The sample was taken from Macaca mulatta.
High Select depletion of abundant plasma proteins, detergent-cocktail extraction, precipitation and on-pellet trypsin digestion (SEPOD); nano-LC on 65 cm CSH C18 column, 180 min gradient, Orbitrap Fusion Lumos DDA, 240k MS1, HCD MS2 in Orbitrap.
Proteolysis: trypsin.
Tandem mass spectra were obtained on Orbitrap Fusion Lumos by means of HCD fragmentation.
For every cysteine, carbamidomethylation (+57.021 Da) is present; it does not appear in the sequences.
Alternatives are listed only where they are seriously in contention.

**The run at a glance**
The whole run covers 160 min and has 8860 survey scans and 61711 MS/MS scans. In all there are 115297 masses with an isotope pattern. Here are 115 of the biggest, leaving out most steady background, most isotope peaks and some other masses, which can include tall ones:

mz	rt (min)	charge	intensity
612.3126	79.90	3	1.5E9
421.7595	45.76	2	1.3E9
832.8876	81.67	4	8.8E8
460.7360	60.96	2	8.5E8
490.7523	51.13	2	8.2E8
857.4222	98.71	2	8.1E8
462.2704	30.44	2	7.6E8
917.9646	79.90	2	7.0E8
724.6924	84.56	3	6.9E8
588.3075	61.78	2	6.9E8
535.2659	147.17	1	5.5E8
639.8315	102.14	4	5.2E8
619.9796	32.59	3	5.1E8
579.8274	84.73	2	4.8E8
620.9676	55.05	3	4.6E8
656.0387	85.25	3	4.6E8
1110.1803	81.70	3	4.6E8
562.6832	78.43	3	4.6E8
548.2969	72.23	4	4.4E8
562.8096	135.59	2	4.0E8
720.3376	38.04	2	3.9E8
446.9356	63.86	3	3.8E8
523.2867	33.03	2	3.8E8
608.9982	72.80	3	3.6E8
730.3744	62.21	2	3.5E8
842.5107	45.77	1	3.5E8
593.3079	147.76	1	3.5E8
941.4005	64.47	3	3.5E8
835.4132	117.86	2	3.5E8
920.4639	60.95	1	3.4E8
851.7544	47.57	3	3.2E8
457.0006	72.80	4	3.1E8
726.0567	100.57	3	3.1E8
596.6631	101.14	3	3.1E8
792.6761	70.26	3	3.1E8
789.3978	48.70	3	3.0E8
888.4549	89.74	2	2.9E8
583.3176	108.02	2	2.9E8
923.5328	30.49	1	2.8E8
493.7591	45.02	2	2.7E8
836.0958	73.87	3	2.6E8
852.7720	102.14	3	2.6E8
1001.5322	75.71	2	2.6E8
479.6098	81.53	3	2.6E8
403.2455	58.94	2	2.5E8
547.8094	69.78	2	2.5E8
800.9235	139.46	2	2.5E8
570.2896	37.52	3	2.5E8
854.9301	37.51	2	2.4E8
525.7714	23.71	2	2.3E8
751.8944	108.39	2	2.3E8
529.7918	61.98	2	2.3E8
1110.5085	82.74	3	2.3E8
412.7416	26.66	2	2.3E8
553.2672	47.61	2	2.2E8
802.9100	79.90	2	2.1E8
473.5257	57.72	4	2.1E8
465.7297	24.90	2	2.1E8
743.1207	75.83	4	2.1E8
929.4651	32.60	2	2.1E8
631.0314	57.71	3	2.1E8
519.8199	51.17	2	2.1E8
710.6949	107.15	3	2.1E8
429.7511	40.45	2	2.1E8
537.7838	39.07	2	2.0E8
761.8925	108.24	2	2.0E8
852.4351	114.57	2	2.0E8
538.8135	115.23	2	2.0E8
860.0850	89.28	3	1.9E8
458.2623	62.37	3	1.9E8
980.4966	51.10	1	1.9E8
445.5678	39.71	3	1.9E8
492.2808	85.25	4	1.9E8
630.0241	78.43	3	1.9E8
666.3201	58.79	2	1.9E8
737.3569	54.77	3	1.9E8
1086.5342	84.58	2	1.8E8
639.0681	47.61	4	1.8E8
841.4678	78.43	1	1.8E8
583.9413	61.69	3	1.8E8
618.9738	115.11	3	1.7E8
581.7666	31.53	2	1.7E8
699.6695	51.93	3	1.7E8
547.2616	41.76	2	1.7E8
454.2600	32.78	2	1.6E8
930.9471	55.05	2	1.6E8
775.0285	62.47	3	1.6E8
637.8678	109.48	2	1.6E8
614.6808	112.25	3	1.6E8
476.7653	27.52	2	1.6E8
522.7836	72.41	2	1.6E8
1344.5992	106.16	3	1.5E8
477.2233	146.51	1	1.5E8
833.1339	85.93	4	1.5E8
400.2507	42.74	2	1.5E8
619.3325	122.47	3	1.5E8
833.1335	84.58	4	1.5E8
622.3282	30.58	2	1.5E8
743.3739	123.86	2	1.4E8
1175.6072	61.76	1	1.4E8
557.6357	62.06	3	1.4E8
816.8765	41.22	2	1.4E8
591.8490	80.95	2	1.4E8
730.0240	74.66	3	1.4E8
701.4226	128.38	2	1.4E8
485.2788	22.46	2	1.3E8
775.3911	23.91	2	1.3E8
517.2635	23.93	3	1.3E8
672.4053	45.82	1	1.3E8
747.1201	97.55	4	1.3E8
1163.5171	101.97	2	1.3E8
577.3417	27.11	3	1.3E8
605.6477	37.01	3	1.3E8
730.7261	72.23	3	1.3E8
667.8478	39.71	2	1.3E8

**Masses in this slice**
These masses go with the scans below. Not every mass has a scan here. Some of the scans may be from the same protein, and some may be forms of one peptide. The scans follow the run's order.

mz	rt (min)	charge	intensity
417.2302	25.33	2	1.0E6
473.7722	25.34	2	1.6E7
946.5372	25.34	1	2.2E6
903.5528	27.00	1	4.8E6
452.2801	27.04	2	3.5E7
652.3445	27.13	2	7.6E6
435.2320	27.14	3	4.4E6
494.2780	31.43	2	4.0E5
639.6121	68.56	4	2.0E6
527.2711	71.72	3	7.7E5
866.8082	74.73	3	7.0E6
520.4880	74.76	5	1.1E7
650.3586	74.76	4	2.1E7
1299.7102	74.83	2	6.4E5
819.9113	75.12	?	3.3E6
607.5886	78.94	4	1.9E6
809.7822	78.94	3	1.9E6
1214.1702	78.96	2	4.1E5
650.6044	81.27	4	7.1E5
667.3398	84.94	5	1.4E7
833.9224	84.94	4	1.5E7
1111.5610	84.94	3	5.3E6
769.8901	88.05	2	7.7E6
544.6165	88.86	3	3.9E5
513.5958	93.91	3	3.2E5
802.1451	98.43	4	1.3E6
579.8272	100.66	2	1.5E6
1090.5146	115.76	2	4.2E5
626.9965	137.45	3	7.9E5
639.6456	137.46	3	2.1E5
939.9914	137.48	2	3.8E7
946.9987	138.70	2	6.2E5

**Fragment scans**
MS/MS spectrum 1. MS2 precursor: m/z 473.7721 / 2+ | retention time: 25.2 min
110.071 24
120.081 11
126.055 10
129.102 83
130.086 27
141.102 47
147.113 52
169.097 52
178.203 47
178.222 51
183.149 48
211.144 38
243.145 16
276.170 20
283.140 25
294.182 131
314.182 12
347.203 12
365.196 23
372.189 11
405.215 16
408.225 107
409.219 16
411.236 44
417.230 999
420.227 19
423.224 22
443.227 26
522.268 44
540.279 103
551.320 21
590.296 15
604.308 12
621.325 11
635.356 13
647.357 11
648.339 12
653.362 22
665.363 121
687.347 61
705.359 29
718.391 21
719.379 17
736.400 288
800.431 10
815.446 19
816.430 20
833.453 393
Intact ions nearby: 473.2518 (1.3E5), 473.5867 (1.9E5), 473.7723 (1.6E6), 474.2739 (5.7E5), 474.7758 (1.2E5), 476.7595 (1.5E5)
Candidate peptides:
  IPANKEFK 99%
Peak annotations: 417.230 = y7++; 833.453 = y7; 736.400 = y6; 294.182 = y2; 665.363 = y5; 408.225 = y7-H2O++; 540.279 = internal PANKE; 129.102 = y1-H2O; 687.347 = internal PANKEF; 147.113 = y1; 169.097 = internal PA; 183.149 = a2; 141.102 = internal PA-CO; 411.236 = internal PANK; 211.144 = b2; 130.086 = y1-NH3; 443.227 = internal ANKE; 283.140 = internal PAN; 653.362 = b6; 423.224 = y3; 718.391 = y6-H2O; 551.320 = y4; 276.170 = y2-H2O; 816.430 = y7-NH3; 815.446 = y7-H2O; 719.379 = y6-NH3; 405.215 = y3-H2O; 243.145 = internal NK; 635.356 = b6-H2O; 314.182 = internal ANK; 648.339 = y5-NH3; 120.081 = F immonium; 372.189 = internal NKE; 647.357 = y5-H2O; 800.431 = b7

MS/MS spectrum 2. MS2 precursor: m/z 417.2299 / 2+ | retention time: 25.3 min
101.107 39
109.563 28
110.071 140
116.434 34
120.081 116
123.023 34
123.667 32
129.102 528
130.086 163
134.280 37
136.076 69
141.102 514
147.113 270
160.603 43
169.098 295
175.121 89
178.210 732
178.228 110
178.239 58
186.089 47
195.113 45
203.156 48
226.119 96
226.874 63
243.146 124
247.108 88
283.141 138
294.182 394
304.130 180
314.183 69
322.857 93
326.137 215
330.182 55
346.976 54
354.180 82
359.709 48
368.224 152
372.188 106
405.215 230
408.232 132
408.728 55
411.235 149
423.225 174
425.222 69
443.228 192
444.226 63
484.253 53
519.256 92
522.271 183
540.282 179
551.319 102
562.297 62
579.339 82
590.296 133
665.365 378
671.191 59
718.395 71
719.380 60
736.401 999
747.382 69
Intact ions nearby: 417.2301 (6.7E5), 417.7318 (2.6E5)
Compared with scan 1, the neutral mass is about 113.08 Da lighter. The two peak together, so the shorter may have broken off the longer in the ion source. Shared peaks include that scan's y1, y2, y3, y4, y5 and y6. Moved by the same mass: that scan's b6 to 540.282 (b5 here).
Candidate peptides:
  PANKEFK 99%
Peak annotations: 736.401 = y6; 129.102 = y1-H2O; 141.102 = a2; 294.182 = y2; 665.365 = y5; 169.098 = b2; 147.113 = y1; 405.215 = y3-H2O; 443.228 = internal ANKE; 522.271 = b5-H2O; 540.282 = b5; 423.225 = y3; 130.086 = y1-NH3; 411.235 = b4; 283.141 = b3; 243.146 = internal NK; 120.081 = F immonium; 372.188 = internal NKE; 551.319 = y4; 519.256 = internal NKEF; 354.180 = internal NKE-H2O; 718.395 = y6-H2O; 314.183 = internal ANK; 719.380 = y6-NH3; 186.089 = internal AN; 101.107 = K immonium

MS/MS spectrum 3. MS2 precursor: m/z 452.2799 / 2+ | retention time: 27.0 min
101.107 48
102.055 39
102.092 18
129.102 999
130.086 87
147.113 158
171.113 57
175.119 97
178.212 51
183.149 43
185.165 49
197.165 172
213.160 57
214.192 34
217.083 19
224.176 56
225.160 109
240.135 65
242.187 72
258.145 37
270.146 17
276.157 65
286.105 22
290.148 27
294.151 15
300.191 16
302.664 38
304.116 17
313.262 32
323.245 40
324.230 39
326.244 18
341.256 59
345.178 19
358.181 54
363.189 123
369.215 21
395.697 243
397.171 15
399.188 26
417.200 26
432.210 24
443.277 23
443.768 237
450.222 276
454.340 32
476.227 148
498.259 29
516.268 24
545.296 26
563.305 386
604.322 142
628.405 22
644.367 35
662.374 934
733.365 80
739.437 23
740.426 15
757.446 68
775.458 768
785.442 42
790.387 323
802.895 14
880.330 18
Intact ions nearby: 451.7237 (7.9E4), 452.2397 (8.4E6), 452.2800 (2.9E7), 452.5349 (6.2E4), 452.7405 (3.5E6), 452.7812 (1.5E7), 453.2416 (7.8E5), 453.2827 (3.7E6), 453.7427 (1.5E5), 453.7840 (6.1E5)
Candidate peptides:
  KLVLSSEK 99%
Peak annotations: 129.102 = y1-H2O; 662.374 = y6; 775.458 = y7; 563.305 = y5; 450.222 = y4; 443.768 = precursor-NH3++; 147.113 = y1; 363.189 = y3; 225.160 = b2-NH3; 130.086 = y1-NH3; 242.187 = b2; 757.446 = b7; 276.157 = y2; 341.256 = b3; 213.160 = internal LV; 224.176 = b2-H2O; 185.165 = internal LV-CO; 101.107 = a1; 323.245 = b3-H2O; 102.055 = E immonium; 324.230 = b3-NH3; 258.145 = y2-H2O; 644.367 = y6-H2O; 214.192 = a2; 454.340 = b4; 313.262 = a3; 545.296 = y5-H2O; 417.200 = internal LSSE; 432.210 = y4-H2O; 443.277 = precursor-H2O++; 739.437 = b7-H2O; 628.405 = b6; 286.105 = internal SSE-H2O; 345.178 = y3-H2O; 217.083 = internal SE; 326.244 = internal LVL; 304.116 = internal SSE; 300.191 = internal VLS; 740.426 = b7-NH3
Apparently also in the isolation window: IGEKWDR, charge 2, m/z 452.24; its peaks: 171.113 = b2; 175.119 = y1; 290.148 = y2; 476.227 = y3; 604.322 = y4; 733.365 = y5; 790.387 = y6

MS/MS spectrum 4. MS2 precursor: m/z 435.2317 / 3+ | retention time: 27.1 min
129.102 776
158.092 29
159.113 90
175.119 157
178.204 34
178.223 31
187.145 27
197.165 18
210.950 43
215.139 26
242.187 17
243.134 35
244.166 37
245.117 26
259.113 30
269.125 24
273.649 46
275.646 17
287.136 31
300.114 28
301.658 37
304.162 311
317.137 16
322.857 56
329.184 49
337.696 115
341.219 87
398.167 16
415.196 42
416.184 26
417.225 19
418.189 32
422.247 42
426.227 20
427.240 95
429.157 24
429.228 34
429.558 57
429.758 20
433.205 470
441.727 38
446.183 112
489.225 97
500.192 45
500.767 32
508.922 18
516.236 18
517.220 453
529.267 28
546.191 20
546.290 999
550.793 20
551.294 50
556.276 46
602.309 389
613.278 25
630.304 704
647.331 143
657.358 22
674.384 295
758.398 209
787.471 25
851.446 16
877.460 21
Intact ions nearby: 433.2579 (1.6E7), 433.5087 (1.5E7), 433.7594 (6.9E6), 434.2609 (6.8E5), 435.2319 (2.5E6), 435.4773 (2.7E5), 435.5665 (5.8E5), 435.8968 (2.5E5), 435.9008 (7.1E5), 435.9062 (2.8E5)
Candidate peptides:
  CREALKLEER 99%
Peak annotations: 546.290 = y4; 630.304 = b5; 433.205 = y3; 517.220 = b4; 602.309 = a5; 304.162 = y2; 674.384 = y5; 758.398 = b6; 175.119 = y1; 337.696 = y5++; 446.183 = b3; 489.225 = a4; 427.240 = b7-H2O++; 429.558 = precursor-NH3+++; 329.184 = y5-NH3++; 273.649 = y4++; 500.192 = b4-NH3; 415.196 = y3-H2O; 243.134 = internal LE; 429.228 = precursor-H2O+++; 418.189 = a3; 500.767 = b8++; 287.136 = y2-NH3; 259.113 = b4++; 158.092 = y1-NH3; 529.267 = y4-NH3; 300.114 = b2-NH3; 215.139 = internal LE-CO; 613.278 = b5-NH3; 787.471 = y6; 429.157 = b3-NH3; 657.358 = y5-NH3; 429.758 = y7++; 242.187 = internal LK; 317.137 = b2

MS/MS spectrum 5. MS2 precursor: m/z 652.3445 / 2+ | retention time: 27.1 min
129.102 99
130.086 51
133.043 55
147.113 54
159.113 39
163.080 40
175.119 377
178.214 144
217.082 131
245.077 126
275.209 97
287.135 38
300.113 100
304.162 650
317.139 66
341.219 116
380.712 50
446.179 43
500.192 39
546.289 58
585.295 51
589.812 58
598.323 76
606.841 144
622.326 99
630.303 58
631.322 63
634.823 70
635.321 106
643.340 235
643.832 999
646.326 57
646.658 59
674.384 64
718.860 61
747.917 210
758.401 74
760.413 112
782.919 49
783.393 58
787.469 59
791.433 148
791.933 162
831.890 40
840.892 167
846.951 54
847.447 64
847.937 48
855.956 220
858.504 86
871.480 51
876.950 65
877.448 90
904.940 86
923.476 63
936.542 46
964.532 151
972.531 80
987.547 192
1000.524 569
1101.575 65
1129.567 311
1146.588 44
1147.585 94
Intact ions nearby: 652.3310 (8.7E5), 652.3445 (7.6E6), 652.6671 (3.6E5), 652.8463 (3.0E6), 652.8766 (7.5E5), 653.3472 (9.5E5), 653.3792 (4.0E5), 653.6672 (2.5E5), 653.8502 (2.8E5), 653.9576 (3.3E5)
Same neutral mass as scan 4, in a different charge state and at about the same time. Shared peaks include scan 4's b3, b5, b6, y1, y2, y4, y5 and y6.
Candidate peptides:
  CREALKLEER 99%
Peak annotations: 643.832 = precursor-NH3++; 304.162 = y2; 1000.524 = b8; 175.119 = y1; 1129.567 = b9; 643.340 = precursor-H2O++; 987.547 = y8; 300.113 = b2-NH3; 858.504 = y7; 972.531 = a8; 758.401 = b6; 317.139 = b2; 1101.575 = a9; 674.384 = y5; 787.469 = y6; 546.289 = y4; 630.303 = b5; 133.043 = a1; 871.480 = b7; 446.179 = b3; 500.192 = b4-NH3; 287.135 = y2-NH3

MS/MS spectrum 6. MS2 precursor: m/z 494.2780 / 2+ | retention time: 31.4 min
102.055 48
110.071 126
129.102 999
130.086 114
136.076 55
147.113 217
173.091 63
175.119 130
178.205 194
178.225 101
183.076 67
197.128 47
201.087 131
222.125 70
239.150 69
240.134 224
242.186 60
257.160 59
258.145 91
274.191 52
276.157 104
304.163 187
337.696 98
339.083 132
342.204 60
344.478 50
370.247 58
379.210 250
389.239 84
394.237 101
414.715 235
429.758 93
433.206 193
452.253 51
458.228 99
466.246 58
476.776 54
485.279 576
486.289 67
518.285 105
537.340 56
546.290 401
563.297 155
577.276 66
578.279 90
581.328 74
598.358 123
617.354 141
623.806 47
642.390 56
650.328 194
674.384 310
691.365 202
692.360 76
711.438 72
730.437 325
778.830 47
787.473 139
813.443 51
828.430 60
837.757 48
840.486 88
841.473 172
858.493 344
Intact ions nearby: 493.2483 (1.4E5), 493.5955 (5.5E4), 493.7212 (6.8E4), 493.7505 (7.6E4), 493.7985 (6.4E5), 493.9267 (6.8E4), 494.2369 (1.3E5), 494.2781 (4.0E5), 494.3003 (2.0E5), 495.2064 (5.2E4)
Compared with scan 4, this peptide measures about 316.13 Da lighter. The peaks in common include that scan's y1, y2, y3, y4, y5, y5++, y6 and y7++. Shifted by that mass: that scan's b4 to 201.087 (b2 here).
Candidate peptides:
  EALKLEER 99%
Peak annotations: 485.279 = precursor-H2O++; 546.290 = y4; 674.384 = y5; 433.206 = y3; 304.163 = y2; 841.473 = y7-NH3; 787.473 = y6; 201.087 = b2; 175.119 = y1; 394.237 = y6++; 337.696 = y5++; 429.758 = y7++; 183.076 = b2-H2O; 173.091 = a2; 537.340 = b5-H2O; 813.443 = b7; 102.055 = a1

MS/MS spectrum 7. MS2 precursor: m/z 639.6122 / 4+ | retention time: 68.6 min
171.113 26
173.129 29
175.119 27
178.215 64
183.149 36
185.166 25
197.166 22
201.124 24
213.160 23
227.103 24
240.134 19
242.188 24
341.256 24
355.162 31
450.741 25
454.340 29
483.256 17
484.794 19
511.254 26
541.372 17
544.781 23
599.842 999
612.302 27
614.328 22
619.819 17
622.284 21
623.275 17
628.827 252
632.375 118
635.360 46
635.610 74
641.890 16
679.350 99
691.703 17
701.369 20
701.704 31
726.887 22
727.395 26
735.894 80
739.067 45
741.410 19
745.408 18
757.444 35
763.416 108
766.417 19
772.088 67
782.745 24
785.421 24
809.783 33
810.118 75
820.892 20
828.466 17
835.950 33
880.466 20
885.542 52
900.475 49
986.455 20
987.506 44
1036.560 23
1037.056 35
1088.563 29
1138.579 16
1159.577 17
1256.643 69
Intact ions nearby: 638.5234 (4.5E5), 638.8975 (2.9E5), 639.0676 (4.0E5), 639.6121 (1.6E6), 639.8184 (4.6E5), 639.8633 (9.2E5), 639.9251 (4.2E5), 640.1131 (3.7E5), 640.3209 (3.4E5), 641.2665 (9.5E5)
Compared with scan 3, the neutral mass is about 1651.87 Da heavier. Shared peaks include scan 3's b2, b3, b4 and b7.
Candidate peptides:
  KLVLSSEKTVLTPATSHMGSVTIR 99%
Peak annotations: 628.827 = y12++; 632.375 = y6; 763.416 = y7; 679.350 = y13++; 735.894 = y14++; 810.118 = y23+++ M+1; 635.610 = precursor-NH3++++ M+1; 1256.643 = y12; 772.088 = y22+++; 885.542 = b8; 900.475 = y8; 635.360 = precursor-NH3++++; 739.067 = y21+++; 987.506 = y9; 757.444 = b7; 835.950 = y16++; 809.783 = y23+++; 701.704 = y20+++ M+1; 1088.563 = y10; 173.129 = internal LS-CO; 454.340 = b4; 175.119 = y1; 727.395 = y14-H2O++ M+1; 450.741 = y8++; 185.166 = internal LV-CO; 785.421 = y15++; 201.124 = internal LS; 341.256 = b3; 242.188 = b2; 213.160 = internal LV; 544.781 = y10++; 726.887 = y14-H2O++; 701.369 = y20+++; 484.794 = b9-H2O++; 745.408 = y7-H2O; 541.372 = b5; 619.819 = y12-H2O++; 641.890 = b12-NH3++

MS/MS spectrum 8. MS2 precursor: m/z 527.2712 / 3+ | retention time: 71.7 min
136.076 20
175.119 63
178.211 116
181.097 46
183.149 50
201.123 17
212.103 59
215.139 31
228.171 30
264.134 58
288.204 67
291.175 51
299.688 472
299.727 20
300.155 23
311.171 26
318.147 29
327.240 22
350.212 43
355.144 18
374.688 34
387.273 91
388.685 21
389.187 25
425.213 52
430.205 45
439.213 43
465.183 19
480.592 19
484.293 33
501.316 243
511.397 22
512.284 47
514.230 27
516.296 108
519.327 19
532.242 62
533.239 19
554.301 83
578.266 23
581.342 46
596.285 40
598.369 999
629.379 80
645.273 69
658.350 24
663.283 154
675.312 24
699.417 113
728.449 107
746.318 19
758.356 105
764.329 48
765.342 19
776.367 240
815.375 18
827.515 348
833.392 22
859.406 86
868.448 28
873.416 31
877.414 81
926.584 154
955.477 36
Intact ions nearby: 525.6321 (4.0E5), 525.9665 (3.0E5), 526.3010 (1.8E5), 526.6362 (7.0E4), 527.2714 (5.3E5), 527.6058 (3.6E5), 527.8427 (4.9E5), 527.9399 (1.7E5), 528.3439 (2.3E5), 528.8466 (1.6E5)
Candidate peptides:
  GTPMYSMITPNVLR 90%
Peak annotations: 598.369 = y5; 299.688 = y5++; 501.316 = y4; 699.417 = y6; 387.273 = y3; 288.204 = y2; 175.119 = y1; 212.103 = internal PN; 291.175 = y5-NH3++; 581.342 = y5-NH3; 350.212 = y6++; 484.293 = y4-NH3; 215.139 = internal IT; 311.171 = internal PNV; 136.076 = Y immonium

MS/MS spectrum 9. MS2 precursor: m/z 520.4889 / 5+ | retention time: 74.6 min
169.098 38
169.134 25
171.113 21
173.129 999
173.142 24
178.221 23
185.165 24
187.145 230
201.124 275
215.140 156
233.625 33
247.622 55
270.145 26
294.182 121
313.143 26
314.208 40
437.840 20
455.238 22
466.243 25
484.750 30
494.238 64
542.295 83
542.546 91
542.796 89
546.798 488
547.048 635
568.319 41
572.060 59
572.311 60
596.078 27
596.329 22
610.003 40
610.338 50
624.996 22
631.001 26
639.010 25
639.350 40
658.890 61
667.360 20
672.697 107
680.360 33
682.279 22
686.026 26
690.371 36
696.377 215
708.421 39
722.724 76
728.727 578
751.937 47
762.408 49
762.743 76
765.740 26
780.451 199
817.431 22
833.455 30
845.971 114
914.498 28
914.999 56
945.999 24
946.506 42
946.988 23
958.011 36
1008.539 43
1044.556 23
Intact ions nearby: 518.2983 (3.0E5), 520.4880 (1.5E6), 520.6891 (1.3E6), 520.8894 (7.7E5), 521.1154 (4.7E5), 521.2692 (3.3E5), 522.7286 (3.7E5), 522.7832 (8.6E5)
Candidate peptides:
  TVLTPATSHMGSVTIRIPANKEFK 99%
Peak annotations: 173.129 = a2; 728.727 = y20+++; 201.124 = b2; 187.145 = internal LT-CO; 696.377 = y19+++; 780.451 = y14++; 215.140 = internal LT; 294.182 = y2; 845.971 = y15++; 672.697 = y18+++; 762.743 = y21+++ M+1; 494.238 = internal PATSH; 658.890 = y11++; 914.999 = y16++ M+1; 610.338 = y16+++ M+1; 762.408 = y21+++; 751.937 = y13++; 1008.539 = y18++; 639.350 = y17+++ M+1; 314.208 = b3; 610.003 = y16+++; 708.421 = y12++; 169.098 = internal PA; 958.011 = y17++; 833.455 = y7; 914.498 = y16++; 270.145 = internal TPA; 639.010 = y17+++

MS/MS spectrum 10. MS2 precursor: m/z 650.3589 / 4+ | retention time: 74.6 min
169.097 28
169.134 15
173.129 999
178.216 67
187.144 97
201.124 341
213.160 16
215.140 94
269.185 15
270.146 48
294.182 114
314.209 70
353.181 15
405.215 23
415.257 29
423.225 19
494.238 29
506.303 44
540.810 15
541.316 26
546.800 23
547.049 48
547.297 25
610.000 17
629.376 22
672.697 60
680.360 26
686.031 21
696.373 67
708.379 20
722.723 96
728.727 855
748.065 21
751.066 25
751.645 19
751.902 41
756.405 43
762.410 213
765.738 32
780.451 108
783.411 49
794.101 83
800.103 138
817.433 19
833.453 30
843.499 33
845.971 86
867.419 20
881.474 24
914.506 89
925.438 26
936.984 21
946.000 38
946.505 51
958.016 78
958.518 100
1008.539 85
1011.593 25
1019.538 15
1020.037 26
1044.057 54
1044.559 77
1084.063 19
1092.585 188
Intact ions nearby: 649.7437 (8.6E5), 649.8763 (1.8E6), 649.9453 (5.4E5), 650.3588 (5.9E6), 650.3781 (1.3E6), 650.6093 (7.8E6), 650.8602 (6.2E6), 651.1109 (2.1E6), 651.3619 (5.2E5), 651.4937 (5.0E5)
Same neutral mass as scan 9, at another charge and at about the same time. Recurring here: scan 9's y16++, y16+++, y17++, y18++, y18+++, y19+++, y20+++ and y21+++.
Candidate peptides:
  TVLTPATSHMGSVTIRIPANKEFK 99%
Peak annotations: 173.129 = a2; 728.727 = y20+++; 201.124 = b2; 762.410 = y21+++; 1092.585 = y20++; 800.103 = y22+++; 294.182 = y2; 780.451 = y14++; 958.518 = b19-H2O++; 187.144 = internal LT-CO; 215.140 = internal LT; 914.506 = y16++; 845.971 = y15++; 1008.539 = y18++; 958.016 = y17++; 1044.559 = y19++ M+1; 314.209 = b3; 696.373 = y19+++; 672.697 = y18+++; 1044.057 = y19++; 270.146 = internal TPA; 833.453 = y7; 494.238 = internal PATSH; 415.257 = b4; 169.097 = internal PA; 405.215 = y3-H2O; 423.225 = y3; 610.000 = y16+++; 213.160 = internal VL

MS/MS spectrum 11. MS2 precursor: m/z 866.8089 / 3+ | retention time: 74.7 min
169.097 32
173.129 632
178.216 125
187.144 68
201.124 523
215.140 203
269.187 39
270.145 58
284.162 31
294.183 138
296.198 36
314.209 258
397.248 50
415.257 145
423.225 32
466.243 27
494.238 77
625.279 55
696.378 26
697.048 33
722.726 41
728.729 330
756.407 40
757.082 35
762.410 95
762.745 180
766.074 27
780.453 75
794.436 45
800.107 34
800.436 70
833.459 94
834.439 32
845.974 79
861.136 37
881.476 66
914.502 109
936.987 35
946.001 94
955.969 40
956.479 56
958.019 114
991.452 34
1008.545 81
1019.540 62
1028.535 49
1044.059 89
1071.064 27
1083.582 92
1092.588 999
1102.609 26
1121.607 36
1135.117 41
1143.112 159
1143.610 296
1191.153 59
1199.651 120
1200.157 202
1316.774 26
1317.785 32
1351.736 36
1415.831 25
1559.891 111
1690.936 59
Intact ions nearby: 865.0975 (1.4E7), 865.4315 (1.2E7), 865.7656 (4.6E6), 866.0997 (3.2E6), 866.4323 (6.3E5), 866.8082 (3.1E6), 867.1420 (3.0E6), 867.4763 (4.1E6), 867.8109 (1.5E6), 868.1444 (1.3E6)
Same neutral mass as scan 10, at another charge and at about the same time. Recurring here: scan 10's y15++, y16++, y17++, y18++, y19++, y20++, y21+++ and y22+++.
Candidate peptides:
  TVLTPATSHMGSVTIRIPANKEFK 99%
Peak annotations: 1092.588 = y20++; 173.129 = a2; 201.124 = b2; 1143.610 = y21++ M+1; 314.209 = b3; 215.140 = internal LT; 1200.157 = y22++ M+1; 762.745 = y21+++ M+1; 1143.112 = y21++; 415.257 = b4; 294.183 = y2; 1199.651 = y22++; 958.019 = y17++; 1559.891 = y14; 914.502 = y16++; 762.410 = y21+++; 833.459 = y7; 1083.582 = y20-H2O++; 1044.059 = y19++; 1008.545 = y18++; 845.974 = y15++; 494.238 = internal PATSH; 780.453 = y14++; 800.436 = y22+++ M+1; 187.144 = internal LT-CO; 1690.936 = y15; 270.145 = internal TPA; 625.279 = internal PATSHM; 397.248 = b4-H2O; 861.136 = precursor-NH3+++; 296.198 = b3-H2O; 800.107 = y22+++; 169.097 = internal PA; 423.225 = y3; 1317.785 = y11 M+1; 1316.774 = y11; 1415.831 = y12

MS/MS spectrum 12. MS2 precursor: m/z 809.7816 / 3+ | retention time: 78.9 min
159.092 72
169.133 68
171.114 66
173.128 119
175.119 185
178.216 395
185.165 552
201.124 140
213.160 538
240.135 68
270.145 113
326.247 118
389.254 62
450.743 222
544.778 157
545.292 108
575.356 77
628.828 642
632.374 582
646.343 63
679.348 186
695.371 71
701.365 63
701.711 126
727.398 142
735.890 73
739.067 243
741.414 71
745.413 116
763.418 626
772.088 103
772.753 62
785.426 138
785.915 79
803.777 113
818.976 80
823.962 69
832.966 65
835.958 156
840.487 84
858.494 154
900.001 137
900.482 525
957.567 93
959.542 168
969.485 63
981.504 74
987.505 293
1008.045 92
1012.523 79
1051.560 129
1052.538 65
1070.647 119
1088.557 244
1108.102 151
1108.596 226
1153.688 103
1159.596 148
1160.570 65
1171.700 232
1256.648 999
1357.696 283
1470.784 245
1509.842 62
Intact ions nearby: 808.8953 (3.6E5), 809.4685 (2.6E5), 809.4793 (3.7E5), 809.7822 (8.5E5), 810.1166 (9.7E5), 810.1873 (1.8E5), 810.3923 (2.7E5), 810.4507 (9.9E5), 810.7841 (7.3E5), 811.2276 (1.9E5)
Compared with scan 7, the neutral mass is about 128.10 Da lighter. Recurring here: scan 7's y12, y12++, y13++, y14++, y15++, y16++, y21+++ and y22+++. Shifted by that mass: scan 7's b3 to 213.160 (b2 here), b4 to 326.247 (b3 here).
Candidate peptides:
  LVLSSEKTVLTPATSHMGSVTIR 99%
Peak annotations: 1256.648 = y12; 628.828 = y12++; 763.418 = y7; 632.374 = y6; 185.165 = a2; 213.160 = b2; 900.482 = y8; 987.505 = y9; 1357.696 = y13; 1470.784 = y14; 1088.557 = y10; 739.067 = y21+++; 1171.700 = b11; 1108.596 = y21++ M+1; 450.743 = y8++; 679.348 = y13++; 175.119 = y1; 544.778 = y10++; 835.958 = y16++; 858.494 = b8; 1108.102 = y21++; 1159.596 = y11; 201.124 = internal LS; 785.426 = y15++; 900.001 = y17++; 1051.560 = y20++; 173.128 = internal LS-CO; 1070.647 = b10; 326.247 = b3; 745.413 = y7-H2O; 803.777 = precursor-H2O+++; 270.145 = internal TPA; 772.088 = y22+++; 1153.688 = b11-H2O; 957.567 = b9; 1008.045 = y19++; 840.487 = b8-H2O; 575.356 = y5; 735.890 = y14++; 823.962 = b16-H2O++; 832.966 = b16++; 969.485 = y9-H2O; 1509.842 = b15-H2O; 389.254 = y3

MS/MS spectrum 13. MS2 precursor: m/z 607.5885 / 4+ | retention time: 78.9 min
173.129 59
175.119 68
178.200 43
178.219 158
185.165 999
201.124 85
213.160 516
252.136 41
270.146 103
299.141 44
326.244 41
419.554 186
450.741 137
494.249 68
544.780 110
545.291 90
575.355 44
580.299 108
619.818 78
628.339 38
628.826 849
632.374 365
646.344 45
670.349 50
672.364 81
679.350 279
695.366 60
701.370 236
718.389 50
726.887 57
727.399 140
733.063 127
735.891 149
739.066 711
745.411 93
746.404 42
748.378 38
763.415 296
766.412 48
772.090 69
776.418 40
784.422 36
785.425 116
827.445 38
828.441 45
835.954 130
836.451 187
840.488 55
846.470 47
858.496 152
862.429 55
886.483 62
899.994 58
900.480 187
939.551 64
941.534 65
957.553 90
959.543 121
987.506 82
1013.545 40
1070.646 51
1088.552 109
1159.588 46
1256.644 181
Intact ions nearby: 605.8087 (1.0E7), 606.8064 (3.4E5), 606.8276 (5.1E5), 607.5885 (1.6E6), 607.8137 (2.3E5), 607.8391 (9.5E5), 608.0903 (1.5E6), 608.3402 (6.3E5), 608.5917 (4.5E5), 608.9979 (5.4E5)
The same neutral mass as scan 12, in a different charge state and at about the same time. The peaks in common include that scan's y12++, y13++, y14++, y15++, y16++, y17++, y21+++ and y22+++.
Candidate peptides:
  LVLSSEKTVLTPATSHMGSVTIR 99%
Peak annotations: 185.165 = a2; 628.826 = y12++; 739.066 = y21+++; 213.160 = b2; 632.374 = y6; 763.415 = y7; 679.350 = y13++; 701.370 = y20+++; 836.451 = y16++ M+1; 900.480 = y8; 419.554 = y12+++; 1256.644 = y12; 858.496 = b8; 735.891 = y14++; 450.741 = y8++; 835.954 = y16++; 785.425 = y15++; 544.780 = y10++; 1088.552 = y10; 580.299 = y11++; 270.146 = internal TPA; 745.411 = y7-H2O; 957.553 = b9; 201.124 = internal LS; 987.506 = y9; 672.364 = y19+++; 619.818 = y12-H2O++; 772.090 = y22+++; 175.119 = y1; 939.551 = b9-H2O; 173.129 = internal LS-CO; 899.994 = y17++; 726.887 = y14-H2O++; 840.488 = b8-H2O; 1070.646 = b10; 670.349 = y13-H2O++; 1159.588 = y11; 575.355 = y5; 252.136 = internal TPA-H2O; 326.244 = b3; 776.418 = y15-H2O++; 827.445 = y16-NH3++

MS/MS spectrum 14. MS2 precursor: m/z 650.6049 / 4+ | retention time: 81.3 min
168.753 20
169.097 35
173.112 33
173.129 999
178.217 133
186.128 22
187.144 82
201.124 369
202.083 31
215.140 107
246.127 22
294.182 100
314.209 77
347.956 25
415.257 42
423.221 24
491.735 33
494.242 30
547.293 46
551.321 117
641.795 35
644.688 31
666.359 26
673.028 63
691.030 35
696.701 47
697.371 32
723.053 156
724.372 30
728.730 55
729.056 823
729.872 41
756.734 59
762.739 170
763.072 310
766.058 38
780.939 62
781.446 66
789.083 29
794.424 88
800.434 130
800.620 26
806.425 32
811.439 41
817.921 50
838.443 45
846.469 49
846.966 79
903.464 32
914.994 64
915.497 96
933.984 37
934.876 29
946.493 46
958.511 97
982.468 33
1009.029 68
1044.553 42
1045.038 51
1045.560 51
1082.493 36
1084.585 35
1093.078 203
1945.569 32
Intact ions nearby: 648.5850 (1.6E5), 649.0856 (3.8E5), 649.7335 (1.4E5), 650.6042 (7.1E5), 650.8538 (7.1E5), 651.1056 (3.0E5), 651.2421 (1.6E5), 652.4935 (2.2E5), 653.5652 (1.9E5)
Compared with scan 9, the neutral mass is about 0.98 Da heavier. Shared peaks include that scan's b2, b3 and y2. Shifted by that mass, divided by the ion's charge: scan 9's y14++ to 780.939, y15++ to 846.469, y16++ to 914.994, y17++ to 958.511, y18++ to 1009.029.
Candidate peptides:
  TVLTPATSHMGSVTIRIPAN(deam)KEFK 95%
Peak annotations: 173.129 = a2; 729.056 = y20+++; 201.124 = b2; 763.072 = y21+++ M+1; 1093.078 = y20++; 762.739 = y21+++; 800.434 = y22+++; 551.321 = y4; 215.140 = internal LT; 294.182 = y2; 958.511 = y17++; 915.497 = y16++ M+1; 187.144 = internal LT-CO; 846.966 = y15++ M+1; 314.209 = b3; 1009.029 = y18++; 781.446 = y14++ M+1; 914.994 = y16++; 673.028 = y18+++; 780.939 = y14++; 846.469 = y15++; 696.701 = y19+++; 415.257 = b4; 1044.553 = y19++; 169.097 = internal PA; 494.242 = internal PATSH; 423.221 = y3

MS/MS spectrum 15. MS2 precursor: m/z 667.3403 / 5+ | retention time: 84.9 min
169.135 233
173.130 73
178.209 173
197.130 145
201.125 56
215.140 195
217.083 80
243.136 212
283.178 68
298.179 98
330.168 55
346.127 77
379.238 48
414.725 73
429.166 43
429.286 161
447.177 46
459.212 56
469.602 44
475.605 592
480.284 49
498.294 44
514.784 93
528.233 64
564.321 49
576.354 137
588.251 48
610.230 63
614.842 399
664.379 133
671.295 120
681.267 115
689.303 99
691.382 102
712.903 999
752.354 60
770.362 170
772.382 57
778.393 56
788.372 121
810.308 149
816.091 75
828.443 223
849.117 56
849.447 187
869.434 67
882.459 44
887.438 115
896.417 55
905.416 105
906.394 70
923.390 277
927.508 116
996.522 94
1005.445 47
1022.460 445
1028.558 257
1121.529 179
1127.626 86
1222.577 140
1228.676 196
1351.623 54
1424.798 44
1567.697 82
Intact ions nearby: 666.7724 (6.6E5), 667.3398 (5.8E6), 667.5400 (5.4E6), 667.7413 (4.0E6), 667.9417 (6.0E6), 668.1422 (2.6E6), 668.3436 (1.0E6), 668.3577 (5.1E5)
Candidate peptides:
  LESEETVVLEAHDANGDVPVTVTVHDFPGKK 99%
Peak annotations: 712.903 = y13++; 475.605 = y13+++; 614.842 = y11++; 1028.558 = y9; 169.135 = internal VP-CO; 828.443 = y7; 243.136 = b2; 1228.676 = y11; 215.140 = a2; 770.362 = b7-H2O; 429.286 = y4; 197.130 = internal VP; 576.354 = y5; 664.379 = y12++; 788.372 = b7; 671.295 = b6-H2O; 927.508 = y8; 887.438 = b8; 905.416 = b17++; 691.382 = y6; 689.303 = b6; 298.179 = internal PVT; 514.784 = y9++; 1127.626 = y10; 217.083 = internal ES; 346.127 = internal ESE; 816.091 = y23+++; 173.130 = internal TV-CO; 414.725 = y7++; 283.178 = internal PGK; 869.434 = b8-H2O; 849.117 = y24+++; 459.212 = b4; 201.125 = internal TV; 778.393 = y22+++; 896.417 = b17-H2O++; 330.168 = b3; 564.321 = y10++; 588.251 = b5; 447.177 = internal SEET; 498.294 = internal PVTVT; 1424.798 = y13

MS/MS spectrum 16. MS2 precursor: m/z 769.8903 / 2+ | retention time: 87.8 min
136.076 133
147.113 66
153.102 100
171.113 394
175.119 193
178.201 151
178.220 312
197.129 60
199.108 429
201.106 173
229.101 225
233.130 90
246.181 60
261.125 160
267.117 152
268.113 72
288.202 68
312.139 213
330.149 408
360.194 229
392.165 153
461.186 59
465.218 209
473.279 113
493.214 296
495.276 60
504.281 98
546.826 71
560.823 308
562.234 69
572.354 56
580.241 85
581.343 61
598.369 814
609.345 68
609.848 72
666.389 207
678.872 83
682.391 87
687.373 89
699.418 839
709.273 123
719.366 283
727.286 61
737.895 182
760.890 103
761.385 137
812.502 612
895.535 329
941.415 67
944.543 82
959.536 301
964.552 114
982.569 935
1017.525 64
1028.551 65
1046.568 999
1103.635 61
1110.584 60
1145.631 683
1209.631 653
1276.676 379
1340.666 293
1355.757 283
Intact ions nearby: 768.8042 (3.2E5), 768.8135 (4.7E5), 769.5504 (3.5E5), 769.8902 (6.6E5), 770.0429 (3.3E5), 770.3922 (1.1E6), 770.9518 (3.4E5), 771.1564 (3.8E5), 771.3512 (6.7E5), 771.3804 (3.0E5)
Compared with scan 8, this peptide measures about 41.03 Da lighter. The peaks in common include scan 8's y1, y2, y5 and y6.
Candidate peptides:
  TPMYSM(ox)ITPNVLR 99%
Peak annotations: 1046.568 = y9; 982.569 = y9-CH4SO; 699.418 = y6; 598.369 = y5; 1145.631 = y10-CH4SO; 1209.631 = y10; 812.502 = y7; 199.108 = b2; 330.149 = b3; 171.113 = a2; 1276.676 = y11-CH4SO; 895.535 = y8-CH4SO; 959.536 = y8; 493.214 = b4; 1340.666 = y11; 719.366 = y12++; 229.101 = internal PM; 312.139 = b3-H2O; 465.218 = a4; 175.119 = y1; 737.895 = precursor-CH4SO++; 201.106 = internal PM-CO; 392.165 = internal PMY; 761.385 = precursor-NH3++; 136.076 = Y immonium; 709.273 = b6-H2O; 760.890 = precursor-H2O++; 682.391 = y6-NH3; 580.241 = b5; 562.234 = b5-H2O; 288.202 = y2; 941.415 = b8; 1028.551 = y9-H2O; 581.343 = y5-NH3; 727.286 = b6

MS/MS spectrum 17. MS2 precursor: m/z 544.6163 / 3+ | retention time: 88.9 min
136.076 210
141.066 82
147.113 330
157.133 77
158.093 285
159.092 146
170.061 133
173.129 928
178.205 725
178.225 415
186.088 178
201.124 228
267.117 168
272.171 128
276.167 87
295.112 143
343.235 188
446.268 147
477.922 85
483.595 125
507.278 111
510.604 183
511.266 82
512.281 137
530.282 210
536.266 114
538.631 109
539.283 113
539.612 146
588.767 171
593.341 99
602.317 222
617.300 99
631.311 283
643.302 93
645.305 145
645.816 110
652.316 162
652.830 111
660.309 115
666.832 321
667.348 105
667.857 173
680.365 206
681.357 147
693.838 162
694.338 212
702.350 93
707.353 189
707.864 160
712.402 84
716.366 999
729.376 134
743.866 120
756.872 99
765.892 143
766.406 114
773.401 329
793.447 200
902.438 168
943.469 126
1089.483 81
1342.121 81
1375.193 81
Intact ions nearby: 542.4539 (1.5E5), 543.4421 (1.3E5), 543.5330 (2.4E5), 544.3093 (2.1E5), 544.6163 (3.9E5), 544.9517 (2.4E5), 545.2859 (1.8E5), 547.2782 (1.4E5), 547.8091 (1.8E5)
Candidate peptides:
  TVVVNIENPDGIPVK + a calcium ion in place of two protons (+37.947 Da) (site open) 25%
Peak annotations: 716.366 = y13++; 173.129 = a2; 147.113 = y1; 666.832 = y12++; 201.124 = b2; 707.353 = y13-H2O++; 343.235 = y3; 765.892 = y14++; 617.300 = y11++

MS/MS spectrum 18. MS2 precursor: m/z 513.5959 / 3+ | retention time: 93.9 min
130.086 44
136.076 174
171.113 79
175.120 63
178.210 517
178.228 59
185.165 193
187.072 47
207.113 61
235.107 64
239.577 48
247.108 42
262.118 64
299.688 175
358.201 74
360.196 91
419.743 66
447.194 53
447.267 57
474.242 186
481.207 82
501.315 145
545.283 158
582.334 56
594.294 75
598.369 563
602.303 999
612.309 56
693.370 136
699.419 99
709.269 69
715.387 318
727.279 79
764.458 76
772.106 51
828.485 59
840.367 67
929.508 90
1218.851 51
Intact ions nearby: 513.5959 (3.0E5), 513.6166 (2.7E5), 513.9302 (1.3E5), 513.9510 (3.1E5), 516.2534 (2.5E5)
Candidate peptides:
  TPMYSM(ox)ITPNVLR 45%
  TPM(ox)YSMITPNVLR 40%
The doubt is over which residue is modified.
Peak annotations, assuming the first: 598.369 = y5; 299.688 = y5++; 136.076 = Y immonium; 501.315 = y4; 699.419 = y6; 171.113 = a2; 727.279 = b6; 709.269 = b6-H2O; 840.367 = b7; 175.120 = y1

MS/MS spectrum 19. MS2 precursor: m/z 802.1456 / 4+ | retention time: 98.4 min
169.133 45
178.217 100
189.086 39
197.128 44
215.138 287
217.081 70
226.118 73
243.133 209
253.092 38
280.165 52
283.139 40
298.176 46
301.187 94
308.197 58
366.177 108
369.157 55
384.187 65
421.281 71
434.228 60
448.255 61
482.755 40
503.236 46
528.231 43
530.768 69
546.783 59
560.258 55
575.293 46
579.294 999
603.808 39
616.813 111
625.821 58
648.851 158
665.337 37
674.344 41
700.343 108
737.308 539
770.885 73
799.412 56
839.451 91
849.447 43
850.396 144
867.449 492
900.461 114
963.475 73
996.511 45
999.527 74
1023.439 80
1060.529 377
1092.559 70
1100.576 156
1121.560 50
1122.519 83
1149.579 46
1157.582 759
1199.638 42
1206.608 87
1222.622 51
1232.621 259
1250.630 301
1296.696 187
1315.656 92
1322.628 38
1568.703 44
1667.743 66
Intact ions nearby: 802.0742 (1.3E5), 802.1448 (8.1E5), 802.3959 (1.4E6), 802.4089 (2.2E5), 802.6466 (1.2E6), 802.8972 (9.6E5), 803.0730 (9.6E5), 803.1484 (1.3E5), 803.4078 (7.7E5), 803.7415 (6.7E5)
Candidate peptides:
  LESEETVVLEAHDAN(deam)GDVPVTVTVHDFPGK 65%
Peak annotations: 1250.630 = y24-NH3++; 215.138 = a2; 243.133 = b2; 1296.696 = y12; 648.851 = y12++; 1100.576 = y10; 900.461 = y8; 700.343 = y6; 301.187 = y3; 999.527 = y9; 448.255 = y4; 799.412 = y7; 280.165 = internal PVT-H2O; 298.176 = internal PVT; 1199.638 = y11

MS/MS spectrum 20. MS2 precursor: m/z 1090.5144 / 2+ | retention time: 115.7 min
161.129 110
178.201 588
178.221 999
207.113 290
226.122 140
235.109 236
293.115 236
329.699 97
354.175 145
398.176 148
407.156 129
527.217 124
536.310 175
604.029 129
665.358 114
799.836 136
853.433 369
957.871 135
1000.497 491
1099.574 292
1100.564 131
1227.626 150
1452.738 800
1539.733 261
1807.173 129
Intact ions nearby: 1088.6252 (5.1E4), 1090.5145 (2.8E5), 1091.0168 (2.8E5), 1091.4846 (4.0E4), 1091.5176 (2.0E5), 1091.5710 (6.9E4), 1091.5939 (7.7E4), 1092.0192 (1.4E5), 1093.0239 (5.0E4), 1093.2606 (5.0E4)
Candidate peptides:
  AYYENSPQQVFSTEFEVK(me) 45%
  AYYENSPQQVFSTEFE(me)VK 45%
The doubt is over which residue is modified.
Peak annotations, assuming the first: 1452.738 = y12; 1000.497 = y8; 853.433 = y7; 1099.574 = y9; 207.113 = a2; 235.109 = b2; 293.115 = internal YE; 536.310 = y4; 1227.626 = y10; 398.176 = b3; 226.122 = internal PQ; 407.156 = internal YEN; 527.217 = b4; 665.358 = y5; 161.129 = y1

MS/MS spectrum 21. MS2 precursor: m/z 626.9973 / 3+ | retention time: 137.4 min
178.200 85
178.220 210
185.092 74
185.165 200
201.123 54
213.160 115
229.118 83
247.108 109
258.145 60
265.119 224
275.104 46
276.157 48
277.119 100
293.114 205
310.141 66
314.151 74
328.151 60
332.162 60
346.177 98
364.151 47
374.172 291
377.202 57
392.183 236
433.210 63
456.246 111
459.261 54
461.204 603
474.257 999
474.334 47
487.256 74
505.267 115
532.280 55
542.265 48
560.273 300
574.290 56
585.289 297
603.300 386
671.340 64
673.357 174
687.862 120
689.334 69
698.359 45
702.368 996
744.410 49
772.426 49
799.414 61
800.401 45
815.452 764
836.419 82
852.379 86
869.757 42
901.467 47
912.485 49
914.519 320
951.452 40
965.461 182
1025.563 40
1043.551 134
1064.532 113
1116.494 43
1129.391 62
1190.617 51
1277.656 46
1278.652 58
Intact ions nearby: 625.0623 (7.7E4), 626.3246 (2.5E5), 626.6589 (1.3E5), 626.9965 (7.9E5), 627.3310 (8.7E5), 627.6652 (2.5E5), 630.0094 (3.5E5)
Candidate peptides:
  EYVLPSFEVIVEPTEK 99%
Peak annotations: 474.257 = y4; 702.368 = y6; 815.452 = y7; 461.204 = internal PSFE; 603.300 = y5; 914.519 = y8; 560.273 = internal PSFEV; 585.289 = y5-H2O; 374.172 = b3-H2O; 392.183 = b3; 265.119 = a2; 293.114 = b2; 185.165 = internal VL-CO; 965.461 = b8; 673.357 = internal PSFEVI; 1043.551 = y9; 687.862 = y12++; 213.160 = internal VL; 505.267 = b4; 1064.532 = b9; 456.246 = y4-H2O; 277.119 = internal FE; 229.118 = y4-NH3++; 836.419 = b7; 185.092 = internal PS; 314.151 = internal PSF-H2O; 487.256 = b4-H2O; 310.141 = internal EPT-H2O; 671.340 = b6-H2O; 258.145 = y2-H2O; 332.162 = internal PSF; 328.151 = internal EPT; 1278.652 = y11 M+1; 377.202 = y3; 744.410 = y13++; 276.157 = y2; 364.151 = internal SFE; 275.104 = b2-H2O; 1277.656 = y11; 1025.563 = y9-H2O

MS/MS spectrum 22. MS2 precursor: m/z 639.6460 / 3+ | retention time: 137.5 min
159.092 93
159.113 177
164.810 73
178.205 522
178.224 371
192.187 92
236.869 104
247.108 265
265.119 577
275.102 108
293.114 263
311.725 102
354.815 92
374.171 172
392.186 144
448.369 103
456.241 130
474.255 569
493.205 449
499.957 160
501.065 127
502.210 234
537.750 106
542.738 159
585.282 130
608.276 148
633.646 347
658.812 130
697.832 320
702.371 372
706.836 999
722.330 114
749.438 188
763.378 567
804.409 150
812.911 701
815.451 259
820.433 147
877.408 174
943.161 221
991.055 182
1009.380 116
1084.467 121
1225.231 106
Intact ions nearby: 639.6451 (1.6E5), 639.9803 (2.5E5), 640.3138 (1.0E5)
Candidate peptides:
  EYVLPSFEVIVEPTEK with a calcium ion in place of two protons (+37.947 Da) (unlocalised) 40%
Peak annotations: 706.836 = y12++; 812.911 = y14++; 265.119 = a2; 474.255 = y4; 763.378 = y13++; 702.371 = y6; 633.646 = precursor-H2O+++; 697.832 = y12-H2O++; 293.114 = b2; 815.451 = y7; 374.171 = b3-H2O; 392.186 = b3; 456.241 = y4-H2O; 1084.467 = b9-H2O; 275.102 = b2-H2O

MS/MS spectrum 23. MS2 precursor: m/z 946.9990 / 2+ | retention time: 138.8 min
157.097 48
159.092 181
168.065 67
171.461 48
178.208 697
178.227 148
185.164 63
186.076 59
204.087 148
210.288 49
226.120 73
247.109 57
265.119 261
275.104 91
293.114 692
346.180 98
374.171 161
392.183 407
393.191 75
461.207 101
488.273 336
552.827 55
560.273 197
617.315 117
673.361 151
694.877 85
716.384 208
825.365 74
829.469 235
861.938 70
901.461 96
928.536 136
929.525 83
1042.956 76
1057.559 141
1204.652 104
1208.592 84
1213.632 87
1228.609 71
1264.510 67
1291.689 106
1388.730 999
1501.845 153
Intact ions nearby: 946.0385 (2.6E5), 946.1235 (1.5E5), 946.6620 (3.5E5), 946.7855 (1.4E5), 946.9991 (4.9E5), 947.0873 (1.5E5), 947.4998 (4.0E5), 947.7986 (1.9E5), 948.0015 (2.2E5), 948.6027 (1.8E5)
Against scan 21, this peptide measures about 14.01 Da heavier. Shared peaks include scan 21's b2 and b3. Moved by the same mass: that scan's y4 to 488.273, y5 to 617.315, y6 to 716.384, y7 to 829.469, y8 to 928.536.
Candidate peptides:
  EYVLPSFEVIVEPTE(me)K 80%
  EYVLPSFEVIVEPTEK(me) 5%
The doubt is over which residue is modified.
Peak annotations, assuming the first: 1388.730 = y12; 293.114 = b2; 392.183 = b3; 488.273 = y4; 265.119 = a2; 829.469 = y7; 716.384 = y6; 560.273 = internal PSFEV; 374.171 = b3-H2O; 673.361 = internal PSFEVI; 928.536 = y8; 617.315 = y5; 1291.689 = y11; 1204.652 = y10; 461.207 = internal PSFE; 275.104 = b2-H2O; 694.877 = y12++

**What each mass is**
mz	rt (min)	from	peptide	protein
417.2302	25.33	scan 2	PANKEFK	Complement C3 (H9EXI6)
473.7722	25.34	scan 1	IPANKEFK	Complement C3 (H9EXI6)
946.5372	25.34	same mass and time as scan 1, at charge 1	IPANKEFK	Complement C3 (H9EXI6)
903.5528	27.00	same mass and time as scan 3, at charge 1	KLVLSSEK	Complement C3 (H9EXI6)
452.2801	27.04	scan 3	KLVLSSEK	Complement C3 (H9EXI6)
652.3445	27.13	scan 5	CREALKLEER	a variant or close relative of Complement C3 (H9EXI6)
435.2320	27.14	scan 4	CREALKLEER	a variant or close relative of Complement C3 (H9EXI6)
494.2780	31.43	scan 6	EALKLEER	a variant or close relative of Complement C3 (H9EXI6)
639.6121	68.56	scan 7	KLVLSSEKTVLTPATSHMGSVTIR	Complement C3 (H9EXI6)
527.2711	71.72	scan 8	GTPMYSMITPNVLR	Complement C3 (H9EXI6)
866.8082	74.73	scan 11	TVLTPATSHMGSVTIRIPANKEFK	Complement C3 (H9EXI6)
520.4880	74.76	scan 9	TVLTPATSHMGSVTIRIPANKEFK	Complement C3 (H9EXI6)
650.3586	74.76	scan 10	TVLTPATSHMGSVTIRIPANKEFK	Complement C3 (H9EXI6)
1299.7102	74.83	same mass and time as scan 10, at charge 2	TVLTPATSHMGSVTIRIPANKEFK	Complement C3 (H9EXI6)
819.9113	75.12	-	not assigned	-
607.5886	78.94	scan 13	LVLSSEKTVLTPATSHMGSVTIR	Complement C3 (H9EXI6)
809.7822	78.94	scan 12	LVLSSEKTVLTPATSHMGSVTIR	Complement C3 (H9EXI6)
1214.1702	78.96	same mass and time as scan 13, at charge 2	LVLSSEKTVLTPATSHMGSVTIR	Complement C3 (H9EXI6)
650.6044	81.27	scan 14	TVLTPATSHMGSVTIRIPAN(deam)KEFK	Complement C3 (H9EXI6)
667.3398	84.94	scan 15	LESEETVVLEAHDANGDVPVTVTVHDFPGKK	Complement C3 (H9EXI6)
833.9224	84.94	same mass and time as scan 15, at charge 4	LESEETVVLEAHDANGDVPVTVTVHDFPGKK	Complement C3 (H9EXI6)
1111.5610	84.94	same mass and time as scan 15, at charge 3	LESEETVVLEAHDANGDVPVTVTVHDFPGKK	Complement C3 (H9EXI6)
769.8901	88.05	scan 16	TPMYSM(ox)ITPNVLR	Complement C3 (H9EXI6)
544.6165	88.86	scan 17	TVVVNIENPDGIPVK plus a calcium ion in place of two protons (+37.947 Da), site not determined (only a guess)	Complement C3 (H9EXI6), if the peptide is right
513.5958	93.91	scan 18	TPMYSM(ox)ITPNVLR (site uncertain)	Complement C3 (H9EXI6)
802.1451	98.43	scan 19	LESEETVVLEAHDAN(deam)GDVPVTVTVHDFPGK (uncertain)	Complement C3 (H9EXI6), if the peptide is right
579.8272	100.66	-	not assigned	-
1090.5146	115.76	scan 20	AYYENSPQQVFSTEFEVK(me) (site uncertain)	Complement C3 (H9EXI6)
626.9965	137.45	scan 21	EYVLPSFEVIVEPTEK	Complement C3 (H9EXI6)
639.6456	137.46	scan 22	EYVLPSFEVIVEPTEK and a calcium ion in place of two protons (+37.947 Da), position not fixed by the fragments (only a guess)	Complement C3 (H9EXI6), if the peptide is right
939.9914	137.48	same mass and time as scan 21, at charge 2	EYVLPSFEVIVEPTEK	Complement C3 (H9EXI6)
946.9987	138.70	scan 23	EYVLPSFEVIVEPTE(me)K (site uncertain)	Complement C3 (H9EXI6)

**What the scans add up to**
- Scans 1, 2, 3, 4, 5, 6, 7, 8, 9, 10, 11, 12, 13, 14, 15, 16, 18, 20, 21 and 23: 13 peptides of Complement C3 (C3, H9EXI6) or of its close relatives. Scans 17, 19 and 22 may belong here too.